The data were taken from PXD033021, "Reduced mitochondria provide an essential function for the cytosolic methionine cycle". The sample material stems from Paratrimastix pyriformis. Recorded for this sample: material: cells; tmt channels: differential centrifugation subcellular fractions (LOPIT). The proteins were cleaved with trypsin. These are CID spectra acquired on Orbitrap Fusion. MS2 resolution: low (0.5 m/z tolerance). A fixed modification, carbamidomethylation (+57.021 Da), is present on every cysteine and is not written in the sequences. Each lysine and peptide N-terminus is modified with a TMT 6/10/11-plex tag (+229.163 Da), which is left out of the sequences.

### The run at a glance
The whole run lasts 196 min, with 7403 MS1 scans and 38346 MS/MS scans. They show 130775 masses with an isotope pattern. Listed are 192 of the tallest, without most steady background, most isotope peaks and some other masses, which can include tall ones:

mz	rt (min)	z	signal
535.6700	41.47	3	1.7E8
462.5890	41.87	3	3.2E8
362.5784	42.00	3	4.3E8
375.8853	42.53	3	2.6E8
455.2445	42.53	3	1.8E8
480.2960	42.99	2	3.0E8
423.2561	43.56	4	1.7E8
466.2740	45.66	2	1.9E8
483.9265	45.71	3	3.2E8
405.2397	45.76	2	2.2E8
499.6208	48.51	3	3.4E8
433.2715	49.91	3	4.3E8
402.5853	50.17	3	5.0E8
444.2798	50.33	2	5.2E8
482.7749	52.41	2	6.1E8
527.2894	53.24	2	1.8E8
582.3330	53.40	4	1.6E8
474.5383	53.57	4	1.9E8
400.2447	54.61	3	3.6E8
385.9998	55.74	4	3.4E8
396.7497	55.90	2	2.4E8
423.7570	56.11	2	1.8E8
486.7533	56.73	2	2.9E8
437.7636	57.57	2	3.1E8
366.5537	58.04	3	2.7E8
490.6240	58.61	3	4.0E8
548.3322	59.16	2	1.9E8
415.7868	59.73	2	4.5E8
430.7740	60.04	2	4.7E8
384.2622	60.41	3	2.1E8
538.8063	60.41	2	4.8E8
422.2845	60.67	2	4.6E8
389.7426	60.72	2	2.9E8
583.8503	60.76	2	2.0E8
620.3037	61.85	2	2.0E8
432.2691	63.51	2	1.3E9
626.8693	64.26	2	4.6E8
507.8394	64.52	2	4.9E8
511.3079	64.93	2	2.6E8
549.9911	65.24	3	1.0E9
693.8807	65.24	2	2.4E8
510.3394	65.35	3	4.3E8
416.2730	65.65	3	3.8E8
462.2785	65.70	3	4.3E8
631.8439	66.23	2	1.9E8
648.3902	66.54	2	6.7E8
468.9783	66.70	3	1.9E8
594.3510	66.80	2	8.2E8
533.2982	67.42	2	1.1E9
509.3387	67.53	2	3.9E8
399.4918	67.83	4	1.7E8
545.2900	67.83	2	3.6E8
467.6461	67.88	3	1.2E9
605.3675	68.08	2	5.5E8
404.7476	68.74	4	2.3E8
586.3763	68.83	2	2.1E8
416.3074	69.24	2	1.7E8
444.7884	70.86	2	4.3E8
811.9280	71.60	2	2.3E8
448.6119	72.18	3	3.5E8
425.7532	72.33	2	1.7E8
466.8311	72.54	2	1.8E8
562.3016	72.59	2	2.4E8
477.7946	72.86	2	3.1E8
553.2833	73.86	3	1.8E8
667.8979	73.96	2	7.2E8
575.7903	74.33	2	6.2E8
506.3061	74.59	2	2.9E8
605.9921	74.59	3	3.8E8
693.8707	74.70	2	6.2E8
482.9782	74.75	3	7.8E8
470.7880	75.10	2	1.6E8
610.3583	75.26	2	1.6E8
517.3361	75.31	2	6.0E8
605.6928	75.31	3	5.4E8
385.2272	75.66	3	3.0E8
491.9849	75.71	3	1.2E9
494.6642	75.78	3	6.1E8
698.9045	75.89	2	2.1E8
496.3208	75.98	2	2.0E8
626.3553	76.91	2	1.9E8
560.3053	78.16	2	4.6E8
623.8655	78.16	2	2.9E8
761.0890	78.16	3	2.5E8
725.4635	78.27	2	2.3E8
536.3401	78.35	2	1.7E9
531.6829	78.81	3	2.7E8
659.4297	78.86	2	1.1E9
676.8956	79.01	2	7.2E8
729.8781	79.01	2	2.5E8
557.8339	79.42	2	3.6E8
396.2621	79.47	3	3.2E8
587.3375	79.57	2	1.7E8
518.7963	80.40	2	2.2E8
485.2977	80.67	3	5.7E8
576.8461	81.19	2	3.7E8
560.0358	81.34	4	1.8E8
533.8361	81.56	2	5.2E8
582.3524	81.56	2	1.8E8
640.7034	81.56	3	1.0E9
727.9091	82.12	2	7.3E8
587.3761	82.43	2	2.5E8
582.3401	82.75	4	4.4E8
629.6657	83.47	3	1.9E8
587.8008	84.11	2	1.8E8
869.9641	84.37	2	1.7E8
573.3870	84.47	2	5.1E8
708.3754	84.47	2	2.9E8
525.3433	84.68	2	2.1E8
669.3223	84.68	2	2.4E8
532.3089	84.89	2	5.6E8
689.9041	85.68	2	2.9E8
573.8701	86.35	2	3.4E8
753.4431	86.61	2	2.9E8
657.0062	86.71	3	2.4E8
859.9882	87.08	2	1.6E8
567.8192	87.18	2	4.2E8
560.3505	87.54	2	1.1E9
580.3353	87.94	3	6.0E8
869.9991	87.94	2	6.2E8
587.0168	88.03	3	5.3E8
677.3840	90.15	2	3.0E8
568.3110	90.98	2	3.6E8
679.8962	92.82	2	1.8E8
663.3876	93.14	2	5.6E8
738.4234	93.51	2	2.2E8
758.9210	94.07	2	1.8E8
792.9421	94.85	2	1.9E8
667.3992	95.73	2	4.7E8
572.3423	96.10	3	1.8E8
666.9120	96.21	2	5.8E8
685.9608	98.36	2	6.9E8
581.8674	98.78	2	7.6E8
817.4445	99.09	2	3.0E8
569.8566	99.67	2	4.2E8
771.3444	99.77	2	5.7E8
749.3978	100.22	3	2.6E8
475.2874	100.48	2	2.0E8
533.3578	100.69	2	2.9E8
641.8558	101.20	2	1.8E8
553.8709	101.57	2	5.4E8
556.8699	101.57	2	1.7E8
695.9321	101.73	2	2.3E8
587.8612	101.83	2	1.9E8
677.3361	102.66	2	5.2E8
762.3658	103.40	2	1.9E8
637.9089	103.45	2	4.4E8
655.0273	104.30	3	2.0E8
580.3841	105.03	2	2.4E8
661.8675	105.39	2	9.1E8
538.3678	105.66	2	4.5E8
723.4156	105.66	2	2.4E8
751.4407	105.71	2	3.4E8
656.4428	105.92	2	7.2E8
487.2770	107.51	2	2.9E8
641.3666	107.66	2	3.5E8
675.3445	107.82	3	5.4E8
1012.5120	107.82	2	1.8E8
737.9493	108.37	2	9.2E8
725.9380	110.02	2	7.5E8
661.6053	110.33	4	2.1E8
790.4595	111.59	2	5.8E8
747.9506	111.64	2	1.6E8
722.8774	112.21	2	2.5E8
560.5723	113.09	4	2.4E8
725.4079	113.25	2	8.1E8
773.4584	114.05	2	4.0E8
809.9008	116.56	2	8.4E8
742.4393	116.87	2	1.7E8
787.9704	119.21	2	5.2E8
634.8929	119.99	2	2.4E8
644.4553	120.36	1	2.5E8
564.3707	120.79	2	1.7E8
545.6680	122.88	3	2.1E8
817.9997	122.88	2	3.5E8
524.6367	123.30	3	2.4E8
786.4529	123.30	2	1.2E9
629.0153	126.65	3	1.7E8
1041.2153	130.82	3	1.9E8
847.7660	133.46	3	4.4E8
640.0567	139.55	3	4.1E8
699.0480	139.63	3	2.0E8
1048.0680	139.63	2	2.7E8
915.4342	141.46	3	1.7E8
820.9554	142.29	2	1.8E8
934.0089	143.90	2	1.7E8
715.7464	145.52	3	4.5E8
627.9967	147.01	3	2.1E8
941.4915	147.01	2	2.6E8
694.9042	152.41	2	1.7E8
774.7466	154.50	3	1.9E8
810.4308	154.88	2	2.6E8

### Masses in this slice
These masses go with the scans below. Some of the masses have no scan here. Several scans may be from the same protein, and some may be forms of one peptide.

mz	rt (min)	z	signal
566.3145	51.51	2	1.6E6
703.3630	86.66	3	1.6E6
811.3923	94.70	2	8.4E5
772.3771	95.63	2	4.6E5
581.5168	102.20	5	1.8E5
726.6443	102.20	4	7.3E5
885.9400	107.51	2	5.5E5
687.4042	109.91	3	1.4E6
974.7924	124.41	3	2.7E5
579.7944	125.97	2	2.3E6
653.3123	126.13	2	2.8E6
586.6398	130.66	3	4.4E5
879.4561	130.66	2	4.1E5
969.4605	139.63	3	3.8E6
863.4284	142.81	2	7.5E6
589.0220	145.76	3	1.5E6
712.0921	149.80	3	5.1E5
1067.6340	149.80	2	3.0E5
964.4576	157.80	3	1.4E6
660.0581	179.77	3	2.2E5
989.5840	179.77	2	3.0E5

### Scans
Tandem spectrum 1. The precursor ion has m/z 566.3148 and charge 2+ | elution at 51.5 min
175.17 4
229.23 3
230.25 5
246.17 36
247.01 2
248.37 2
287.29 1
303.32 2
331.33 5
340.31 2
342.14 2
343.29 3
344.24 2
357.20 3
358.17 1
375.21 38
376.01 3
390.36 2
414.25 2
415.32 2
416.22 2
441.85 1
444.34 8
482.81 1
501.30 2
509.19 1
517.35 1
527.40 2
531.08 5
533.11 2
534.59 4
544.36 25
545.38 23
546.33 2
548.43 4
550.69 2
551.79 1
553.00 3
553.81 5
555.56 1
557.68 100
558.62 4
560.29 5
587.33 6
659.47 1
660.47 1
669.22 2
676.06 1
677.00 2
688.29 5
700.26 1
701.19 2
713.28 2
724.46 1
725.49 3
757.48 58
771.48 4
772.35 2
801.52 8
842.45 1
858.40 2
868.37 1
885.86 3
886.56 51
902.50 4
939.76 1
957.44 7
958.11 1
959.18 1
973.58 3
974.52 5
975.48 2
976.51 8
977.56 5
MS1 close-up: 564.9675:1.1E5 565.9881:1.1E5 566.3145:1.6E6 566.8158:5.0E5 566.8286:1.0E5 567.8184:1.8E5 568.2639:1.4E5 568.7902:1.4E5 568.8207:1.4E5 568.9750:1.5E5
Peptide call: TITPDEAR (prob. 0.99)
From: Isocitrate dehydrogenase [NADP] (PAPYR_1538, A0ABQ8USP9)
Explained peaks: 175.17 (y1) | 229.23 (y2-NH3) | 246.17 (y2) | 303.32 (a1) | 331.33 (b1) | 357.20 (y3-H2O) | 375.21 (y3) | 376.01 (y3 iso1) | 444.34 (b2) | 527.40 (b3-H2O) | 545.38 (b3) | 546.33 (b3 iso1) | 557.68 (prec-H2O++) | 587.33 (y5) | 688.29 (y6) | 757.48 (b5) | 801.52 (y7) | 886.56 (b6) | 957.44 (b7)

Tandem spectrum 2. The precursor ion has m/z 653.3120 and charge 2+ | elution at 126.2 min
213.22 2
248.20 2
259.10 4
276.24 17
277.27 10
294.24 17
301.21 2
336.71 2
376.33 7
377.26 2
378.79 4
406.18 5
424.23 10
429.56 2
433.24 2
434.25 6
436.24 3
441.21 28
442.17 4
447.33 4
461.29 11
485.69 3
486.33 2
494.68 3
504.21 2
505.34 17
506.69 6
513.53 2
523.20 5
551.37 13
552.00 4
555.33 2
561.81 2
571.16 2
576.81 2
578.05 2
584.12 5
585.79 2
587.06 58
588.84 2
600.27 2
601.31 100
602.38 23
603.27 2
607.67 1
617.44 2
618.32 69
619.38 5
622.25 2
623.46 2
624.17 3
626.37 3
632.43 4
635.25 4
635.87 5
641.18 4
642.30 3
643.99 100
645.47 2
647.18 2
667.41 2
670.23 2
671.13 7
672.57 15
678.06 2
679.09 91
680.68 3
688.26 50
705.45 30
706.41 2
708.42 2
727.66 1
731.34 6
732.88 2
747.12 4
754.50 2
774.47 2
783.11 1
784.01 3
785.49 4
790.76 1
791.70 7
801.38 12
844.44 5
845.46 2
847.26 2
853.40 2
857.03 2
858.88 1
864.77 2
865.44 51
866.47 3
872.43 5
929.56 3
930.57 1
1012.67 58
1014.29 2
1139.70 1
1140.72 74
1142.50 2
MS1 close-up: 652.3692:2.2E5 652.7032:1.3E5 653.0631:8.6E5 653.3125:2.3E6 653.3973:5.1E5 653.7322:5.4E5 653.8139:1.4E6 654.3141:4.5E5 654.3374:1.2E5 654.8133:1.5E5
Peptide call: GFALSCFQM(ox) (prob. 0.99)
From: Isocitrate dehydrogenase [NADP] (PAPYR_1538, A0ABQ8USP9)
Explained peaks: 276.24 (y2-H2O) | 294.24 (y2) | 424.23 (y3-NH3) | 434.25 (b2) | 441.21 (y3) | 442.17 (y3 iso1) | 505.34 (b3) | 601.31 (y4) | 602.38 (y4 iso1) | 618.32 (b4) | 619.38 (b4 iso1) | 643.99 (prec-H2O++) | 670.23 (y5-H2O) | 688.26 (y5) | 705.45 (b5) | 706.41 (b5 iso1) | 801.38 (y6) | 865.44 (b6) | 866.47 (b6 iso1) | 872.43 (y7) | 1012.67 (b7) | 1140.72 (b8)

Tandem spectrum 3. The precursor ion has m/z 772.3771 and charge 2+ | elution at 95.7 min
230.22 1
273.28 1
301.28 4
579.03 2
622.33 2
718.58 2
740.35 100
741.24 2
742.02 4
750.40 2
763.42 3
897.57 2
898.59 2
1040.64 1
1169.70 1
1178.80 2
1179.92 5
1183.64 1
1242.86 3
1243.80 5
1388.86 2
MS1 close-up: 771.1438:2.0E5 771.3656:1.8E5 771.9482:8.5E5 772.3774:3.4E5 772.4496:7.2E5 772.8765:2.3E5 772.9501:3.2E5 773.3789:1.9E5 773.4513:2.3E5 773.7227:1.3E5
Peptide call: MGMFNTEESIR (prob. 0.80); or something unlisted (prob. 0.20)
From: Isocitrate dehydrogenase [NADP] (PAPYR_1538, A0ABQ8USP9), if the peptide is right
Explained peaks: 763.42 (prec-H2O++) | 1040.64 (b7) | 1169.70 (b8)

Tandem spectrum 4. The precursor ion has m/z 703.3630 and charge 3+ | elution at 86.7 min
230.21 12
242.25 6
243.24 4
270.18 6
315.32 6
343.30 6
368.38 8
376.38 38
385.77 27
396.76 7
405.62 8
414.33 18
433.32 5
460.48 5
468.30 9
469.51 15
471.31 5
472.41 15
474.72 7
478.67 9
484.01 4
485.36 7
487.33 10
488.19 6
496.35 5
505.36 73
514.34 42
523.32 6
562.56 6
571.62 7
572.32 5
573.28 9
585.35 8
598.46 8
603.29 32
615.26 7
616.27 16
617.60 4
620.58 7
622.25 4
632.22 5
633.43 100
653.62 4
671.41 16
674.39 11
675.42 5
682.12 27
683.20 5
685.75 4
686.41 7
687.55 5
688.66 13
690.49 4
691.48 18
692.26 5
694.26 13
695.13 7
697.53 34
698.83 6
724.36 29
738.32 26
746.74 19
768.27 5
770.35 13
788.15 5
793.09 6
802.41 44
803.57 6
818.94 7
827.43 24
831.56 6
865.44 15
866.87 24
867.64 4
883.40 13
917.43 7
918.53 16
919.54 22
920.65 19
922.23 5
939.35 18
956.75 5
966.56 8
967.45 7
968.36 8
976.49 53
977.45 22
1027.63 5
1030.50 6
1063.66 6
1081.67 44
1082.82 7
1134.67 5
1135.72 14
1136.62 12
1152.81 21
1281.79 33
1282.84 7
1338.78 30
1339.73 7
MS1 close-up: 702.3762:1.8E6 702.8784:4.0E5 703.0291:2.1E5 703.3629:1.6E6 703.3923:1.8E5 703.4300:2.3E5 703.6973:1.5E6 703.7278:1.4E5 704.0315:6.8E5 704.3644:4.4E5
Peptide call: LEMVYTDAEGHQQ(deam)K (prob. 0.99)
From: Isocitrate dehydrogenase [NADP] (PAPYR_1538, A0ABQ8USP9)
Explained peaks: 315.32 (a1) | 343.30 (b1) | 376.38 (y1) | 385.77 (y4++) | 414.33 (y5++) | 472.41 (b2) | 487.33 (y2-H2O) | 505.36 (y2) | 514.34 (y7++) | 585.35 (b3-H2O) | 603.29 (b3) | 633.43 (y3) | 697.53 (prec-H2O+++) | 738.32 (b11++) | 770.35 (y4) | 802.41 (b12++) | 818.94 (y12++) | 827.43 (y5) | 865.44 (b5) | 866.87 (b13++) | 883.40 (y13++) | 956.75 (y6) | 966.56 (b6) | 1027.63 (y7) | 1063.66 (b7-H2O) | 1081.67 (b7) | 1082.82 (b7 iso1) | 1134.67 (b8-H2O) | 1152.81 (b8) | 1281.79 (b9) | 1282.84 (b9 iso1) | 1338.78 (b10) | 1339.73 (b10 iso1)

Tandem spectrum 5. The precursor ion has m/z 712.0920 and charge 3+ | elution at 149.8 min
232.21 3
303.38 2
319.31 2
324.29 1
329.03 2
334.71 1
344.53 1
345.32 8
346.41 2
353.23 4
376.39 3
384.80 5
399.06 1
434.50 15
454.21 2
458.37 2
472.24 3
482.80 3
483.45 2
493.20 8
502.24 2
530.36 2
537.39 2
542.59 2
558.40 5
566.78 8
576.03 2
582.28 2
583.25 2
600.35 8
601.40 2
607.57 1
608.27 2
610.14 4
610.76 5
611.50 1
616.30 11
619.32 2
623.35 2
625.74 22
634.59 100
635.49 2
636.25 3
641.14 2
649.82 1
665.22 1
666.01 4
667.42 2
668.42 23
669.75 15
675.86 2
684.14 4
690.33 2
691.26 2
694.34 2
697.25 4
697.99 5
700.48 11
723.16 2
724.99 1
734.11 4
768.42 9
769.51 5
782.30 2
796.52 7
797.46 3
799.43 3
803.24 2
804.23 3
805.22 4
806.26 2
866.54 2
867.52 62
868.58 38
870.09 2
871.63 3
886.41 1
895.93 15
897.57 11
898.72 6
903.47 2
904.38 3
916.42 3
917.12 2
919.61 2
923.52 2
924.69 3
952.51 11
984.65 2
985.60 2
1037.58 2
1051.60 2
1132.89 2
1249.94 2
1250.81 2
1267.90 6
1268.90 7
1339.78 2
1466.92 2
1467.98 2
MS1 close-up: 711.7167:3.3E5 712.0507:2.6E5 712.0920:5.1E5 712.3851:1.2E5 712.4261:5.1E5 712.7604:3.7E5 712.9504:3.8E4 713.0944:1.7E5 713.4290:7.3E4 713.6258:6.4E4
Peptide call: NITPLVPSWTQPIIIGR (prob. 0.99)
From: Isocitrate dehydrogenase [NADP] (PAPYR_1538, A0ABQ8USP9)
Explained peaks: 232.21 (y2) | 345.32 (y3) | 434.50 (b6++) | 458.37 (y4) | 530.36 (a3) | 558.40 (b3) | 625.74 (y11-H2O++ or y11-NH3++) | 634.59 (y11++) | 668.42 (y6) | 669.75 (b10++) | 684.14 (y12++) | 734.11 (b11++) | 768.42 (b5) | 769.51 (b5 iso1) | 796.52 (y7) | 797.46 (y7 iso1) | 867.52 (b6) | 868.58 (b6 iso1) | 895.93 (y16++ or b14++) | 897.57 (y8) | 898.72 (y8 iso1) | 952.51 (b15++)

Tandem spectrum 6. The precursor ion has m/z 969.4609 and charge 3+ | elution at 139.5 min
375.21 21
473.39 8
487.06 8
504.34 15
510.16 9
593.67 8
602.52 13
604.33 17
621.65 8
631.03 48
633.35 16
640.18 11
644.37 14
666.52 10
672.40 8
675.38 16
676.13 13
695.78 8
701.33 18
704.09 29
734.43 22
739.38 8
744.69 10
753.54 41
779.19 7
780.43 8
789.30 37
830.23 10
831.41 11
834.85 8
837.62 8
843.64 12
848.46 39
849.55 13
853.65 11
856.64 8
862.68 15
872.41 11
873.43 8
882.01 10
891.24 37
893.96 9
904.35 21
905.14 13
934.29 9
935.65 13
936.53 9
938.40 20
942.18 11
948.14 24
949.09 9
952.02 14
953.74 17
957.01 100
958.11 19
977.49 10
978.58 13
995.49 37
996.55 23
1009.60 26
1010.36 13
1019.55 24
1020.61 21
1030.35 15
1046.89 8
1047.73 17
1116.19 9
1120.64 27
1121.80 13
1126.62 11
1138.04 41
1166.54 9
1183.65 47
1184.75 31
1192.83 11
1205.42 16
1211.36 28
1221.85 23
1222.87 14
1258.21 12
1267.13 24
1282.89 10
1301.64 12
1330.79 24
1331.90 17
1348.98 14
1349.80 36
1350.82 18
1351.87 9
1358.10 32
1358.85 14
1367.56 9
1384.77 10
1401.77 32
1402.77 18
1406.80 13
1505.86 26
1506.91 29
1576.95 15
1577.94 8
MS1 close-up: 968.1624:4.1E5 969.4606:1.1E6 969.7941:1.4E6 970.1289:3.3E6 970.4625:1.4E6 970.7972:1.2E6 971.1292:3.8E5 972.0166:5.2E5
Peptide call: WEVNNFTTGAGVAM(ox)GMFNTEESIR (prob. 0.99)
From: Isocitrate dehydrogenase [NADP] (PAPYR_1538, A0ABQ8USP9)
Explained peaks: 375.21 (y3) | 504.34 (y4) | 633.35 (y5) | 644.37 (b3) | 701.33 (y12++) | 734.43 (y6) | 753.54 (b12++) | 789.30 (b13++) | 843.64 (y16++) | 848.46 (y7) | 849.55 (y7 iso1) | 853.65 (b14-H2O++) | 862.68 (b14++) | 891.24 (b15++) | 893.96 (y17++) | 978.58 (y8-NH3) | 995.49 (y8) | 996.55 (y8 iso1) | 1019.55 (b6) | 1030.35 (b17++) | 1120.64 (b7) | 1121.80 (b7 iso1) | 1126.62 (y9) | 1183.65 (y10) | 1184.75 (y10 iso1) | 1330.79 (y11) | 1331.90 (y11 iso1) | 1349.80 (b10) | 1350.82 (b10 iso1) | 1401.77 (y12) | 1402.77 (y12 iso1) | 1406.80 (b11) | 1505.86 (b12) | 1506.91 (b12 iso1) | 1576.95 (b13) | 1577.94 (b13 iso1)

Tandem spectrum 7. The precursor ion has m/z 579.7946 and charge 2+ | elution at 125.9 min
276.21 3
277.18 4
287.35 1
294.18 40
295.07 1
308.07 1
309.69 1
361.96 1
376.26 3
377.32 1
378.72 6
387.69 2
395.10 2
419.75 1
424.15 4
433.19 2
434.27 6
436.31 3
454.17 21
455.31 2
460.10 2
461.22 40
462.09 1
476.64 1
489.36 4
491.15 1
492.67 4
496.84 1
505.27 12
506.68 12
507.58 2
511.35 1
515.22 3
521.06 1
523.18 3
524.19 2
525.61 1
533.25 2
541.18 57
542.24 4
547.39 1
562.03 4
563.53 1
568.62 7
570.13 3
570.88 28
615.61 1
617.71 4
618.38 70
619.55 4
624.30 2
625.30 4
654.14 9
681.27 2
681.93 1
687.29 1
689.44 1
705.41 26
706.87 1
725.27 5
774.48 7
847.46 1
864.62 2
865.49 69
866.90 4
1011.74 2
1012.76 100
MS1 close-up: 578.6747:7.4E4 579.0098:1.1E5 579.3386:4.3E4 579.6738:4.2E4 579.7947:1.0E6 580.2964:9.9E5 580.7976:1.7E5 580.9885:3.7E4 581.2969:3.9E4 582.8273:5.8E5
Compared with scan 2, this peptide measures about 147.03 Da lighter. The peaks in common include scan 2's b2, b3, b4, b5 and b6. Moved by the same mass: scan 2's y3 to 294.18 (y2 here), y4 to 454.17 (y3 here), y5 to 541.18 (y4 here), y6 to 654.14 (y5 here), y7 to 725.27 (y6 here).
Peptide call: GFALSCFQ (prob. 0.99)
From: Isocitrate dehydrogenase [NADP] (PAPYR_1538, A0ABQ8USP9)
Explained peaks: 276.21 (y2-H2O) | 277.18 (y2-NH3) | 294.18 (y2) | 434.27 (b2) | 454.17 (y3) | 455.31 (y3 iso1) | 505.27 (b3) | 523.18 (y4-H2O) | 541.18 (y4) | 542.24 (y4 iso1) | 570.88 (prec-H2O++) | 618.38 (b4) | 619.55 (b4 iso1) | 654.14 (y5) | 705.41 (b5) | 725.27 (y6) | 865.49 (b6)

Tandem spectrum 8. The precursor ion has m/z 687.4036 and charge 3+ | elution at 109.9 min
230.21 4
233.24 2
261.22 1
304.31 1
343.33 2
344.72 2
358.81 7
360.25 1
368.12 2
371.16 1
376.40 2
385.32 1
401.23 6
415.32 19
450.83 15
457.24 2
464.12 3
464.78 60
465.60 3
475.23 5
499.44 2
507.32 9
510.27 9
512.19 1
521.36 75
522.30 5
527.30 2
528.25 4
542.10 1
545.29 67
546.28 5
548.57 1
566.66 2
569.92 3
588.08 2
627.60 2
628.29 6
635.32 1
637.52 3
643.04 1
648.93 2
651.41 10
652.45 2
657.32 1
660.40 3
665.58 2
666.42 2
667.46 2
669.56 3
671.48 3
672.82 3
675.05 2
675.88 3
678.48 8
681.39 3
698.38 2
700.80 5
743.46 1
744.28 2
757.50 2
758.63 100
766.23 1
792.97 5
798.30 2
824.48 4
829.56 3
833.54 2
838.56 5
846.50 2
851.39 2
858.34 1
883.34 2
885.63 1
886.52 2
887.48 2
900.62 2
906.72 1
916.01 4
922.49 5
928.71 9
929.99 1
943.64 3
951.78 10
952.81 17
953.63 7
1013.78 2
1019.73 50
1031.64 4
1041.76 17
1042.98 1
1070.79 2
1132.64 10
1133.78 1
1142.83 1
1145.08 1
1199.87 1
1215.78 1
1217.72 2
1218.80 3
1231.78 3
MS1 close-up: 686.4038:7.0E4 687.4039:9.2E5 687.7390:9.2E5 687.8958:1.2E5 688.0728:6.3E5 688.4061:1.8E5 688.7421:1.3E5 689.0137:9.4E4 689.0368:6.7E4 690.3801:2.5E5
Peptide call: EKLVLPYVDCPIR (prob. 0.99)
From: Isocitrate dehydrogenase [NADP] (PAPYR_1538, A0ABQ8USP9)
Explained peaks: 358.81 (b2++) | 415.32 (b3++) | 464.78 (b4++) | 510.27 (y8++) | 521.36 (b5++) | 527.30 (y4-H2O) | 545.29 (y4) | 546.28 (y4 iso1) | 569.92 (b6++) | 651.41 (b7++) | 660.40 (y5) | 672.82 (y11++) | 758.63 (b9++) | 829.56 (b3) | 838.56 (b10++) | 922.49 (y7) | 928.71 (b4) | 943.64 (b12++) | 1013.78 (a5) | 1019.73 (y8) | 1041.76 (b5) | 1132.64 (y9) | 1133.78 (y9 iso1) | 1231.78 (y10)

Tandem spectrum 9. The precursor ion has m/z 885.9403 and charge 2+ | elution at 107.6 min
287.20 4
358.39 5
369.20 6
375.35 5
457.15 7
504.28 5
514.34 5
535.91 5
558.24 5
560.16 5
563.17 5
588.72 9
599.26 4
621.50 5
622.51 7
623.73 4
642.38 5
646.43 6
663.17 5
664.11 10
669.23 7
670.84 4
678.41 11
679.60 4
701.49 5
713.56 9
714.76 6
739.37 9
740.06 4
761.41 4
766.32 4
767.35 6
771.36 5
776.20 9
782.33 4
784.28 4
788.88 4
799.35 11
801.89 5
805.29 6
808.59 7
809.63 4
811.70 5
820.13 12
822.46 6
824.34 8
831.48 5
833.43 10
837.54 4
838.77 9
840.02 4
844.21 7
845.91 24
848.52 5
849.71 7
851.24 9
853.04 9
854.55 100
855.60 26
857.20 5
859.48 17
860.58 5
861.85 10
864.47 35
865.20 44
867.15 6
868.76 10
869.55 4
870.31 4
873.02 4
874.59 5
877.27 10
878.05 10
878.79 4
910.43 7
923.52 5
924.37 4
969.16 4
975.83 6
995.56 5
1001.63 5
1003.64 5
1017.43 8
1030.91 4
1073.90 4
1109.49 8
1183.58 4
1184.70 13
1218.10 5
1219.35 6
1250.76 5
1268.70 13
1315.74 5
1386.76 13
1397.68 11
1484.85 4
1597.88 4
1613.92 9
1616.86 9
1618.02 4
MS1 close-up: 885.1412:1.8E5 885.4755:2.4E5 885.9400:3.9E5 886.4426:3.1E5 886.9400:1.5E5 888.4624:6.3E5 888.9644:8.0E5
Against scan 6, the neutral mass is about 1135.49 Da lighter. Shared peaks include scan 6's y3, y4, y7, y8 and y10.
Peptide call: GVAMGMFNTEESIR (prob. 0.50); or something unlisted (prob. 0.50)
From: Isocitrate dehydrogenase [NADP] (PAPYR_1538, A0ABQ8USP9), if the peptide is right
Explained peaks: 287.20 (b1) | 375.35 (y3) | 457.15 (b3) | 504.28 (y4) | 776.20 (b6) | 831.48 (y7-NH3) | 848.52 (y7) | 877.27 (prec-H2O++) | 923.52 (b7) | 995.56 (y8) | 1109.49 (y9-NH3) | 1183.58 (y10)

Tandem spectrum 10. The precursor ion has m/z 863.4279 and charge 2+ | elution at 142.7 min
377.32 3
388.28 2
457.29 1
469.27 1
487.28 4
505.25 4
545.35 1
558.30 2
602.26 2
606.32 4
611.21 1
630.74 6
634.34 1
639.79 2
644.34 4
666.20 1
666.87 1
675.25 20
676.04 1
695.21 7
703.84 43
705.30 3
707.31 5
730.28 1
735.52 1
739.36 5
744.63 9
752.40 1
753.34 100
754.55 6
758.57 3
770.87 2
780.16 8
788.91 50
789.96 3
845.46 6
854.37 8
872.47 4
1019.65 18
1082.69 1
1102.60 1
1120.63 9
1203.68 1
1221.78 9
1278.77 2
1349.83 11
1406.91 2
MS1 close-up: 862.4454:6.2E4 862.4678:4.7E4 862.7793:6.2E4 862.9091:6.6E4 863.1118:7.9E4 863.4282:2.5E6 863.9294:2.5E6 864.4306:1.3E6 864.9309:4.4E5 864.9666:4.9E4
Against scan 6, the neutral mass is about 1180.52 Da lighter. Shared peaks include that scan's b3, b6, b7, b10 and b11.
Peptide call: WEVNNFTTGAGVAM (prob. 0.99)
From: Isocitrate dehydrogenase [NADP] (PAPYR_1538, A0ABQ8USP9)
Explained peaks: 377.32 (y4) | 388.28 (a1) | 487.28 (y6-H2O) | 505.25 (y6) | 606.32 (y7) | 644.34 (b3) | 707.31 (y8) | 758.57 (b4) | 872.47 (b5) | 1019.65 (b6) | 1102.60 (b7-H2O) | 1120.63 (b7) | 1203.68 (b8-H2O) | 1221.78 (b8) | 1278.77 (b9) | 1349.83 (b10) | 1406.91 (b11)

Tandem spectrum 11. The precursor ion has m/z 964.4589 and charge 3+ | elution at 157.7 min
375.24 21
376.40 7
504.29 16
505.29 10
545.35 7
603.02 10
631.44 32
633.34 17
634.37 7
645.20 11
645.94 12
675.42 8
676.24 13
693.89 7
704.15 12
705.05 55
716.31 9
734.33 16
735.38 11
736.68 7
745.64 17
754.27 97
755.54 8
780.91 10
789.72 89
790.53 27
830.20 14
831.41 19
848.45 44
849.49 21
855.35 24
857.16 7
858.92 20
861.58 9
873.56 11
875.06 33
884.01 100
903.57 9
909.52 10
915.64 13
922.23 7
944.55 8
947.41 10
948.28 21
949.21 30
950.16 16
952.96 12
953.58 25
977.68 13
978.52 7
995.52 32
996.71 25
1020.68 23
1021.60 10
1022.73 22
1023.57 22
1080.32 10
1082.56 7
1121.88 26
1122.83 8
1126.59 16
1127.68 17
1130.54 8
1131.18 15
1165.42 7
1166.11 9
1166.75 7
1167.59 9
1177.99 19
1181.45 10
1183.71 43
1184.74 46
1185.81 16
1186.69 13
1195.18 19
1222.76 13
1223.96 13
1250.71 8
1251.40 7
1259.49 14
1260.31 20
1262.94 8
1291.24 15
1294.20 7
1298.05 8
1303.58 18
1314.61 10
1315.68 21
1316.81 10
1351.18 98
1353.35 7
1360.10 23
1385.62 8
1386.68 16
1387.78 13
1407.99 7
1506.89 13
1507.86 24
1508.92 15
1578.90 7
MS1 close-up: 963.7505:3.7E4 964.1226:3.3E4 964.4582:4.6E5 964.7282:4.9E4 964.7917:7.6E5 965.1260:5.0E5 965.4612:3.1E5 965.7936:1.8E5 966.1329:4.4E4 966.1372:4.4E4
Relative to scan 6, this peptide measures about 15.01 Da lighter. The peaks in common include scan 6's b13++, y3, y4, y5, y7, y8, y9 and y10. Shifted by that mass, divided by the ion's charge: scan 6's b14++ to 855.35, b17++ to 1022.73.
Peptide call: WEVNN(deam)FTTGAGVAMGMFNTEESIR (prob. 0.50); or WEVN(deam)NFTTGAGVAMGMFNTEESIR (prob. 0.40)
From: Isocitrate dehydrogenase [NADP] (PAPYR_1538, A0ABQ8USP9)
Explained peaks (top candidate): 375.24 (y3) | 376.40 (y3 iso1) | 504.29 (y4) | 545.35 (b2) | 633.34 (y5) | 634.37 (y5 iso1) | 734.33 (y6 or y13-H2O++) | 754.27 (b12++) | 789.72 (b13++) | 848.45 (y7) | 849.49 (y7 iso1) | 855.35 (b14++) | 873.56 (b5) | 949.21 (b16++) | 977.68 (y8-H2O) | 995.52 (y8) | 996.71 (y8 iso1) | 1020.68 (b6) | 1021.60 (b6 iso1) | 1022.73 (b17++) | 1126.59 (y9) | 1166.75 (y10-NH3) | 1183.71 (y10) | 1222.76 (b8) | 1259.49 (b21++) | 1314.61 (y11) | 1385.62 (y12) | 1407.99 (b11) | 1506.89 (b12)

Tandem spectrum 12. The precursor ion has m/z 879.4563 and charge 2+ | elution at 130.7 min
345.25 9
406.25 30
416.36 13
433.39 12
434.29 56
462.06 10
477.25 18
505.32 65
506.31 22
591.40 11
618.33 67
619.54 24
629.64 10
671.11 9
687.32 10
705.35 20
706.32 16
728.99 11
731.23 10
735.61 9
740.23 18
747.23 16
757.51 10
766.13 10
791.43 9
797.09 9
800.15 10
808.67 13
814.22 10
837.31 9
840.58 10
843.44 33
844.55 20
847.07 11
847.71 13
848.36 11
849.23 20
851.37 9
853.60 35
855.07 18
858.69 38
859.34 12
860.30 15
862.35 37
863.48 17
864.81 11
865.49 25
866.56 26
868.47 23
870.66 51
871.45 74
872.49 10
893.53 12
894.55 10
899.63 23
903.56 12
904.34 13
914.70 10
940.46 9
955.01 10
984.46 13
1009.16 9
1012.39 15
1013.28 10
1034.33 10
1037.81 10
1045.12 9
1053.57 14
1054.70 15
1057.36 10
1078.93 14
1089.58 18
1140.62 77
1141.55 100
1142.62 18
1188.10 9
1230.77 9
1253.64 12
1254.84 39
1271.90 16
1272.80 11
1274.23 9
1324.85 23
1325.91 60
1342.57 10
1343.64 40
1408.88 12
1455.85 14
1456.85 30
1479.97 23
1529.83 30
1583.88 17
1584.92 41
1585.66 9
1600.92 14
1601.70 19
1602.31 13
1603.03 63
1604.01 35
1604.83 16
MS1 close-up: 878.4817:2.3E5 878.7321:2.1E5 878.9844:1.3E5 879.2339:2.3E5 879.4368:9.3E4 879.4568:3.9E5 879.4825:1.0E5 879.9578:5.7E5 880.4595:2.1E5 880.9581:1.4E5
Against scan 7, the neutral mass is about 599.32 Da heavier. The peaks in common include scan 7's b2, b3, b5 and b6. Shifted by that mass: that scan's y2 to 893.53 (y7 here), y3 to 1053.57 (y8 here).
Peptide call: GFALSCFQMALQR (prob. 0.99)
From: Isocitrate dehydrogenase [NADP] (PAPYR_1538, A0ABQ8USP9)
Explained peaks: 406.25 (a2) | 416.36 (y3 or b2-H2O) | 434.29 (b2) | 477.25 (a3) | 505.32 (b3) | 506.31 (b3 iso1) | 618.33 (y5) | 705.35 (b5) | 865.49 (b6) | 870.66 (prec-H2O++) | 893.53 (y7) | 1053.57 (y8) | 1140.62 (y9 or b8) | 1253.64 (y10 or b9-H2O) | 1455.85 (b11) | 1583.88 (b12)

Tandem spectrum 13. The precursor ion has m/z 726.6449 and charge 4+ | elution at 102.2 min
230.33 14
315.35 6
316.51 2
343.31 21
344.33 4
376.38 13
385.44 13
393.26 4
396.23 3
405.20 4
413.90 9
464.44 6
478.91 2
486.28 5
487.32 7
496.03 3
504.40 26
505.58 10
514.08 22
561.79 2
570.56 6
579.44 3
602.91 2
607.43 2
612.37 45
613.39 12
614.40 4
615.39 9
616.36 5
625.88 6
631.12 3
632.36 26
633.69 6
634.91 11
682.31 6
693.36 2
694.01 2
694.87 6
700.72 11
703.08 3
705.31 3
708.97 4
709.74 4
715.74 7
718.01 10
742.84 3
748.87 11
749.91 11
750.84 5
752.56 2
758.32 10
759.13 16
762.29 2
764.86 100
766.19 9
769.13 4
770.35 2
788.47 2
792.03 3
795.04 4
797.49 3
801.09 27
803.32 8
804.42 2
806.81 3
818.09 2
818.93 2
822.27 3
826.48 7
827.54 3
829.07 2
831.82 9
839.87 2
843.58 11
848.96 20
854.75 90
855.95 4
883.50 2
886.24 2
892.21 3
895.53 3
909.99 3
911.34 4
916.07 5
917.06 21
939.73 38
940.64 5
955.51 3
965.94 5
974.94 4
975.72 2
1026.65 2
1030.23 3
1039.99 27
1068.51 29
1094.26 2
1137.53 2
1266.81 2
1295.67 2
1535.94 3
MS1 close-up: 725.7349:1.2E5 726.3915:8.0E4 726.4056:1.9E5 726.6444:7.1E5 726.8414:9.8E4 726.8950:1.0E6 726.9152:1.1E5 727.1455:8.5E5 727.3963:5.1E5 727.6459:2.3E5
Relative to scan 4, this peptide measures about 795.48 Da heavier. The peaks in common include scan 4's b1, y1, y4++ and y5++.
Peptide call: IPGN(deam)GKLEMVYTDAEGHQQK (prob. 0.90)
From: Isocitrate dehydrogenase [NADP] (PAPYR_1538, A0ABQ8USP9)
Explained peaks: 315.35 (a1) | 343.31 (b1) | 376.38 (y1) | 385.44 (y4++) | 413.90 (y5++) | 487.32 (y2-NH3) | 504.40 (y2) | 505.58 (y2 iso1) | 514.08 (b6++ or y7++) | 612.37 (b4) | 613.39 (b4 iso1) | 615.39 (y3-NH3) | 616.36 (y3-NH3 iso1) | 632.36 (y3) | 634.91 (b8++) | 700.72 (b9++) | 758.32 (b17+++) | 759.13 (y16-H2O+++ or y16-NH3+++) | 764.86 (y16+++) | 801.09 (b18+++) | 803.32 (y17+++) | 826.48 (y5) | 827.54 (y5 iso1) | 831.82 (b11++) | 843.58 (b19+++) | 854.75 (y19+++) | 939.73 (b13++ or y14++) | 955.51 (y6) | 1039.99 (b15++) | 1068.51 (b16++)

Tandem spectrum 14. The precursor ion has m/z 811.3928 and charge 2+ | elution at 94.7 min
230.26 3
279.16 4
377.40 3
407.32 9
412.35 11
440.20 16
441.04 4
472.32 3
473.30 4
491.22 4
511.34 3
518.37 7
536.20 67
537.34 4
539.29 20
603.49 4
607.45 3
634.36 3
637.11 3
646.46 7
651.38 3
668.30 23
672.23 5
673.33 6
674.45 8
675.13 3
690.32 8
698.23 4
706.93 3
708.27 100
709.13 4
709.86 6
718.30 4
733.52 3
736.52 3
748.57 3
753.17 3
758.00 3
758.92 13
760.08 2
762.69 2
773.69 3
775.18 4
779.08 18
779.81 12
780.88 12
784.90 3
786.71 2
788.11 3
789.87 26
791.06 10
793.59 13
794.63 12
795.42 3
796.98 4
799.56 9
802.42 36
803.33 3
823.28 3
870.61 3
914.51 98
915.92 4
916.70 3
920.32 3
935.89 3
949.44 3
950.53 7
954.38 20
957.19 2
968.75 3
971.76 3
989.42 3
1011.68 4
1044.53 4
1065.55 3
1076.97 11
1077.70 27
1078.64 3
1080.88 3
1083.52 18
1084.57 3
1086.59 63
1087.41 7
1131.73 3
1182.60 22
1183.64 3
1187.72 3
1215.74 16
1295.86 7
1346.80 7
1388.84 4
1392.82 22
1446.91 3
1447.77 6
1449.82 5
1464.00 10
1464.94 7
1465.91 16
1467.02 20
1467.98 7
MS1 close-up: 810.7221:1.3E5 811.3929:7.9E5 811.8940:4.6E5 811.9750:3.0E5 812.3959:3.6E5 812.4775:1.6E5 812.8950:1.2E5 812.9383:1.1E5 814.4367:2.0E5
Peptide call: PIVEMDGDEMTR (prob. 0.99)
From: Isocitrate dehydrogenase [NADP] (PAPYR_1538, A0ABQ8USP9)
Explained peaks: 407.32 (y3) | 412.35 (a2 or y7++) | 440.20 (b2) | 441.04 (b2 iso1) | 511.34 (a3) | 536.20 (y4) | 537.34 (y4 iso1) | 539.29 (b3) | 651.38 (y5) | 668.30 (b4) | 690.32 (y6-H2O) | 708.27 (y6) | 709.13 (y6 iso1) | 799.56 (b5) | 802.42 (prec-H2O++) | 823.28 (y7) | 914.51 (b6) | 954.38 (y8) | 1083.52 (y9) | 1084.57 (y9 iso1) | 1086.59 (b8) | 1087.41 (b8 iso1) | 1182.60 (y10) | 1183.64 (y10 iso1) | 1215.74 (b9) | 1346.80 (b10) | 1447.77 (b11)

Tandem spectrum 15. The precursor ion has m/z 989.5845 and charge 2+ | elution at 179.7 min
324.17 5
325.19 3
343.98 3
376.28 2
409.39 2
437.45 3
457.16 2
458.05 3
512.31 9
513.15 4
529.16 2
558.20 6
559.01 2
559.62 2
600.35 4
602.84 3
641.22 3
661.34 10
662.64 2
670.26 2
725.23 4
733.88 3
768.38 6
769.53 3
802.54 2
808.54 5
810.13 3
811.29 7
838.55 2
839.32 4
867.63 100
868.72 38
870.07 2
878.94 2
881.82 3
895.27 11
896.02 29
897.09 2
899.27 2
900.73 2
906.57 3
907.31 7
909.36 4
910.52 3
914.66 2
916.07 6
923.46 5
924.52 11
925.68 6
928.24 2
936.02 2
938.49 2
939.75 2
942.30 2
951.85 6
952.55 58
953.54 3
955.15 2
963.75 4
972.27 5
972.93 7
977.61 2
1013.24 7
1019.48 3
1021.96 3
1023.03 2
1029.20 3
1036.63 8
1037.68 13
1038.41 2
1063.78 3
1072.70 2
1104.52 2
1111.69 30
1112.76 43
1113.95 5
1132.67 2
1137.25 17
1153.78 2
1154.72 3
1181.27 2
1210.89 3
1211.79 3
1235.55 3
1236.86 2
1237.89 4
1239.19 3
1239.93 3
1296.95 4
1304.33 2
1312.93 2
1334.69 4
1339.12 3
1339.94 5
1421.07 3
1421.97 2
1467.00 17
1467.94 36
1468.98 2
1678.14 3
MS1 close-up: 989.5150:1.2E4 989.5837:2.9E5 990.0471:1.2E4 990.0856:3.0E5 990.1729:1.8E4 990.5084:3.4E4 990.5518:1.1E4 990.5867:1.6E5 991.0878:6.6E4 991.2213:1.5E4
Relative to scan 5, the neutral mass is about 156.10 Da lighter. Shared peaks include that scan's b5 and b6. Shifted by that mass: that scan's y6 to 512.31 (y5 here).
Peptide call: NITPLVPSWTQPIIIG (prob. 0.99)
From: Isocitrate dehydrogenase [NADP] (PAPYR_1538, A0ABQ8USP9)
Explained peaks: 512.31 (y5) | 768.38 (b5) | 769.53 (b5 iso1) | 867.63 (b6) | 868.72 (b6 iso1) | 1111.69 (y10) | 1237.89 (b9) | 1467.00 (b11)

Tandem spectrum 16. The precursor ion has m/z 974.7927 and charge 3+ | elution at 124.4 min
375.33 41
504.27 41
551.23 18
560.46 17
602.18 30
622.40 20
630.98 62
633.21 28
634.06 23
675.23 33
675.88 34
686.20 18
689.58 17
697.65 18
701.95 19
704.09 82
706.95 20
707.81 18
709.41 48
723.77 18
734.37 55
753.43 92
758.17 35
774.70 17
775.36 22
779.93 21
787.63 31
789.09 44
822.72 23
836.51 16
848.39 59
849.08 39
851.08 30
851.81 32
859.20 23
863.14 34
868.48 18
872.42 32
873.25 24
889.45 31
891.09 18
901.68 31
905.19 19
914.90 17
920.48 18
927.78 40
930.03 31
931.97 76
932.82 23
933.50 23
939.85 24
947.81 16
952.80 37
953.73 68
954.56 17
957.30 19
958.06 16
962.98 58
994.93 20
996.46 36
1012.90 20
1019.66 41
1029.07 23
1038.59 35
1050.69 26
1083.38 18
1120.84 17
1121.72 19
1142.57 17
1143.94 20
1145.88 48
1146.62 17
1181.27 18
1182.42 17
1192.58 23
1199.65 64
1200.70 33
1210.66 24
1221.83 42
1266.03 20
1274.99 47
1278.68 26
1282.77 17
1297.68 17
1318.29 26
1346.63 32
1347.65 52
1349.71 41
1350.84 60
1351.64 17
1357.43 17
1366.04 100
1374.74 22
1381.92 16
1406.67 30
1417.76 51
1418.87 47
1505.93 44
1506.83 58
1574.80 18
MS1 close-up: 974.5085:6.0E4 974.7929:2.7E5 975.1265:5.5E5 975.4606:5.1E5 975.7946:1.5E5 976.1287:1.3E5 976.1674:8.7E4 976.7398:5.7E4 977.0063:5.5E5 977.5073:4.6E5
Compared with scan 6, the neutral mass is about 16.00 Da heavier. The peaks in common include that scan's b12++, b13++, b15++, y3, y4, y5, y6 and y7. Moved by the same mass, divided by the ion's charge: that scan's y9 to 1142.57, y10 to 1199.65, y11 to 1346.63, y12 to 1417.76, y12++ to 709.41.
Peptide call: WEVNNFTTGAGVAM(ox)GM(ox)FNTEESIR (prob. 0.99)
From: Isocitrate dehydrogenase [NADP] (PAPYR_1538, A0ABQ8USP9)
Explained peaks: 375.33 (y3) | 504.27 (y4) | 633.21 (y5) | 709.41 (y12++) | 734.37 (y6) | 753.43 (b12++) | 787.63 (y14++) | 789.09 (b13++) | 848.39 (y7) | 851.81 (y16++) | 872.42 (b5) | 891.09 (b15++) | 952.80 (y18++) | 1019.66 (b6) | 1029.07 (b17-H2O++) | 1083.38 (y20++) | 1120.84 (b7) | 1142.57 (y9) | 1145.88 (b19++) | 1199.65 (y10) | 1200.70 (y10 iso1) | 1221.83 (b8) | 1274.99 (b21++) | 1278.68 (b9) | 1318.29 (b22++) | 1346.63 (y11) | 1349.71 (b10) | 1374.74 (b23++) | 1406.67 (b11) | 1417.76 (y12) | 1418.87 (y12 iso1) | 1505.93 (b12)

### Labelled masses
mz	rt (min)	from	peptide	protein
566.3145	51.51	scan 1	TITPDEAR	Isocitrate dehydrogenase [NADP] (A0ABQ8USP9)
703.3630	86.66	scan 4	LEMVYTDAEGHQQ(deam)K	Isocitrate dehydrogenase [NADP] (A0ABQ8USP9)
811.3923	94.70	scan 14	PIVEMDGDEMTR	Isocitrate dehydrogenase [NADP] (A0ABQ8USP9)
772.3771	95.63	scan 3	MGMFNTEESIR (uncertain)	Isocitrate dehydrogenase [NADP] (A0ABQ8USP9), if the peptide is right
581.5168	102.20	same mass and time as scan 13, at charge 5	IPGN(deam)GKLEMVYTDAEGHQQK	Isocitrate dehydrogenase [NADP] (A0ABQ8USP9)
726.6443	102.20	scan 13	IPGN(deam)GKLEMVYTDAEGHQQK	Isocitrate dehydrogenase [NADP] (A0ABQ8USP9)
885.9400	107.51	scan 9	GVAMGMFNTEESIR (uncertain)	Isocitrate dehydrogenase [NADP] (A0ABQ8USP9), if the peptide is right
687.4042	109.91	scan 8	EKLVLPYVDCPIR	Isocitrate dehydrogenase [NADP] (A0ABQ8USP9)
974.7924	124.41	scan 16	WEVNNFTTGAGVAM(ox)GM(ox)FNTEESIR	Isocitrate dehydrogenase [NADP] (A0ABQ8USP9)
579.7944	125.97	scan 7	GFALSCFQ	Isocitrate dehydrogenase [NADP] (A0ABQ8USP9)
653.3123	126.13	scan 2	GFALSCFQM(ox)	Isocitrate dehydrogenase [NADP] (A0ABQ8USP9)
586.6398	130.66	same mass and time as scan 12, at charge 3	GFALSCFQMALQR	Isocitrate dehydrogenase [NADP] (A0ABQ8USP9)
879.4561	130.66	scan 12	GFALSCFQMALQR	Isocitrate dehydrogenase [NADP] (A0ABQ8USP9)
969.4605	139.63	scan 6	WEVNNFTTGAGVAM(ox)GMFNTEESIR	Isocitrate dehydrogenase [NADP] (A0ABQ8USP9)
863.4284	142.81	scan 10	WEVNNFTTGAGVAM	Isocitrate dehydrogenase [NADP] (A0ABQ8USP9)
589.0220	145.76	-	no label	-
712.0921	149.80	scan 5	NITPLVPSWTQPIIIGR	Isocitrate dehydrogenase [NADP] (A0ABQ8USP9)
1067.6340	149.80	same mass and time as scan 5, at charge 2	NITPLVPSWTQPIIIGR	Isocitrate dehydrogenase [NADP] (A0ABQ8USP9)
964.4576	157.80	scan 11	WEVNN(deam)FTTGAGVAMGMFNTEESIR (site uncertain)	Isocitrate dehydrogenase [NADP] (A0ABQ8USP9)
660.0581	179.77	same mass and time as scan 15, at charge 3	NITPLVPSWTQPIIIG	Isocitrate dehydrogenase [NADP] (A0ABQ8USP9)
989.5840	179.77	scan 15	NITPLVPSWTQPIIIG	Isocitrate dehydrogenase [NADP] (A0ABQ8USP9)

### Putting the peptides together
- Scans 1, 2, 4, 5, 6, 7, 8, 10, 11, 12, 13, 14, 15 and 16: 12 peptides of Isocitrate dehydrogenase [NADP] (PAPYR_1538, A0ABQ8USP9). These scans cover residues 11-22, 30-42, 77-84, 118-134 and 148-204 of its 415 residues. Scans 3 and 9 may belong here too.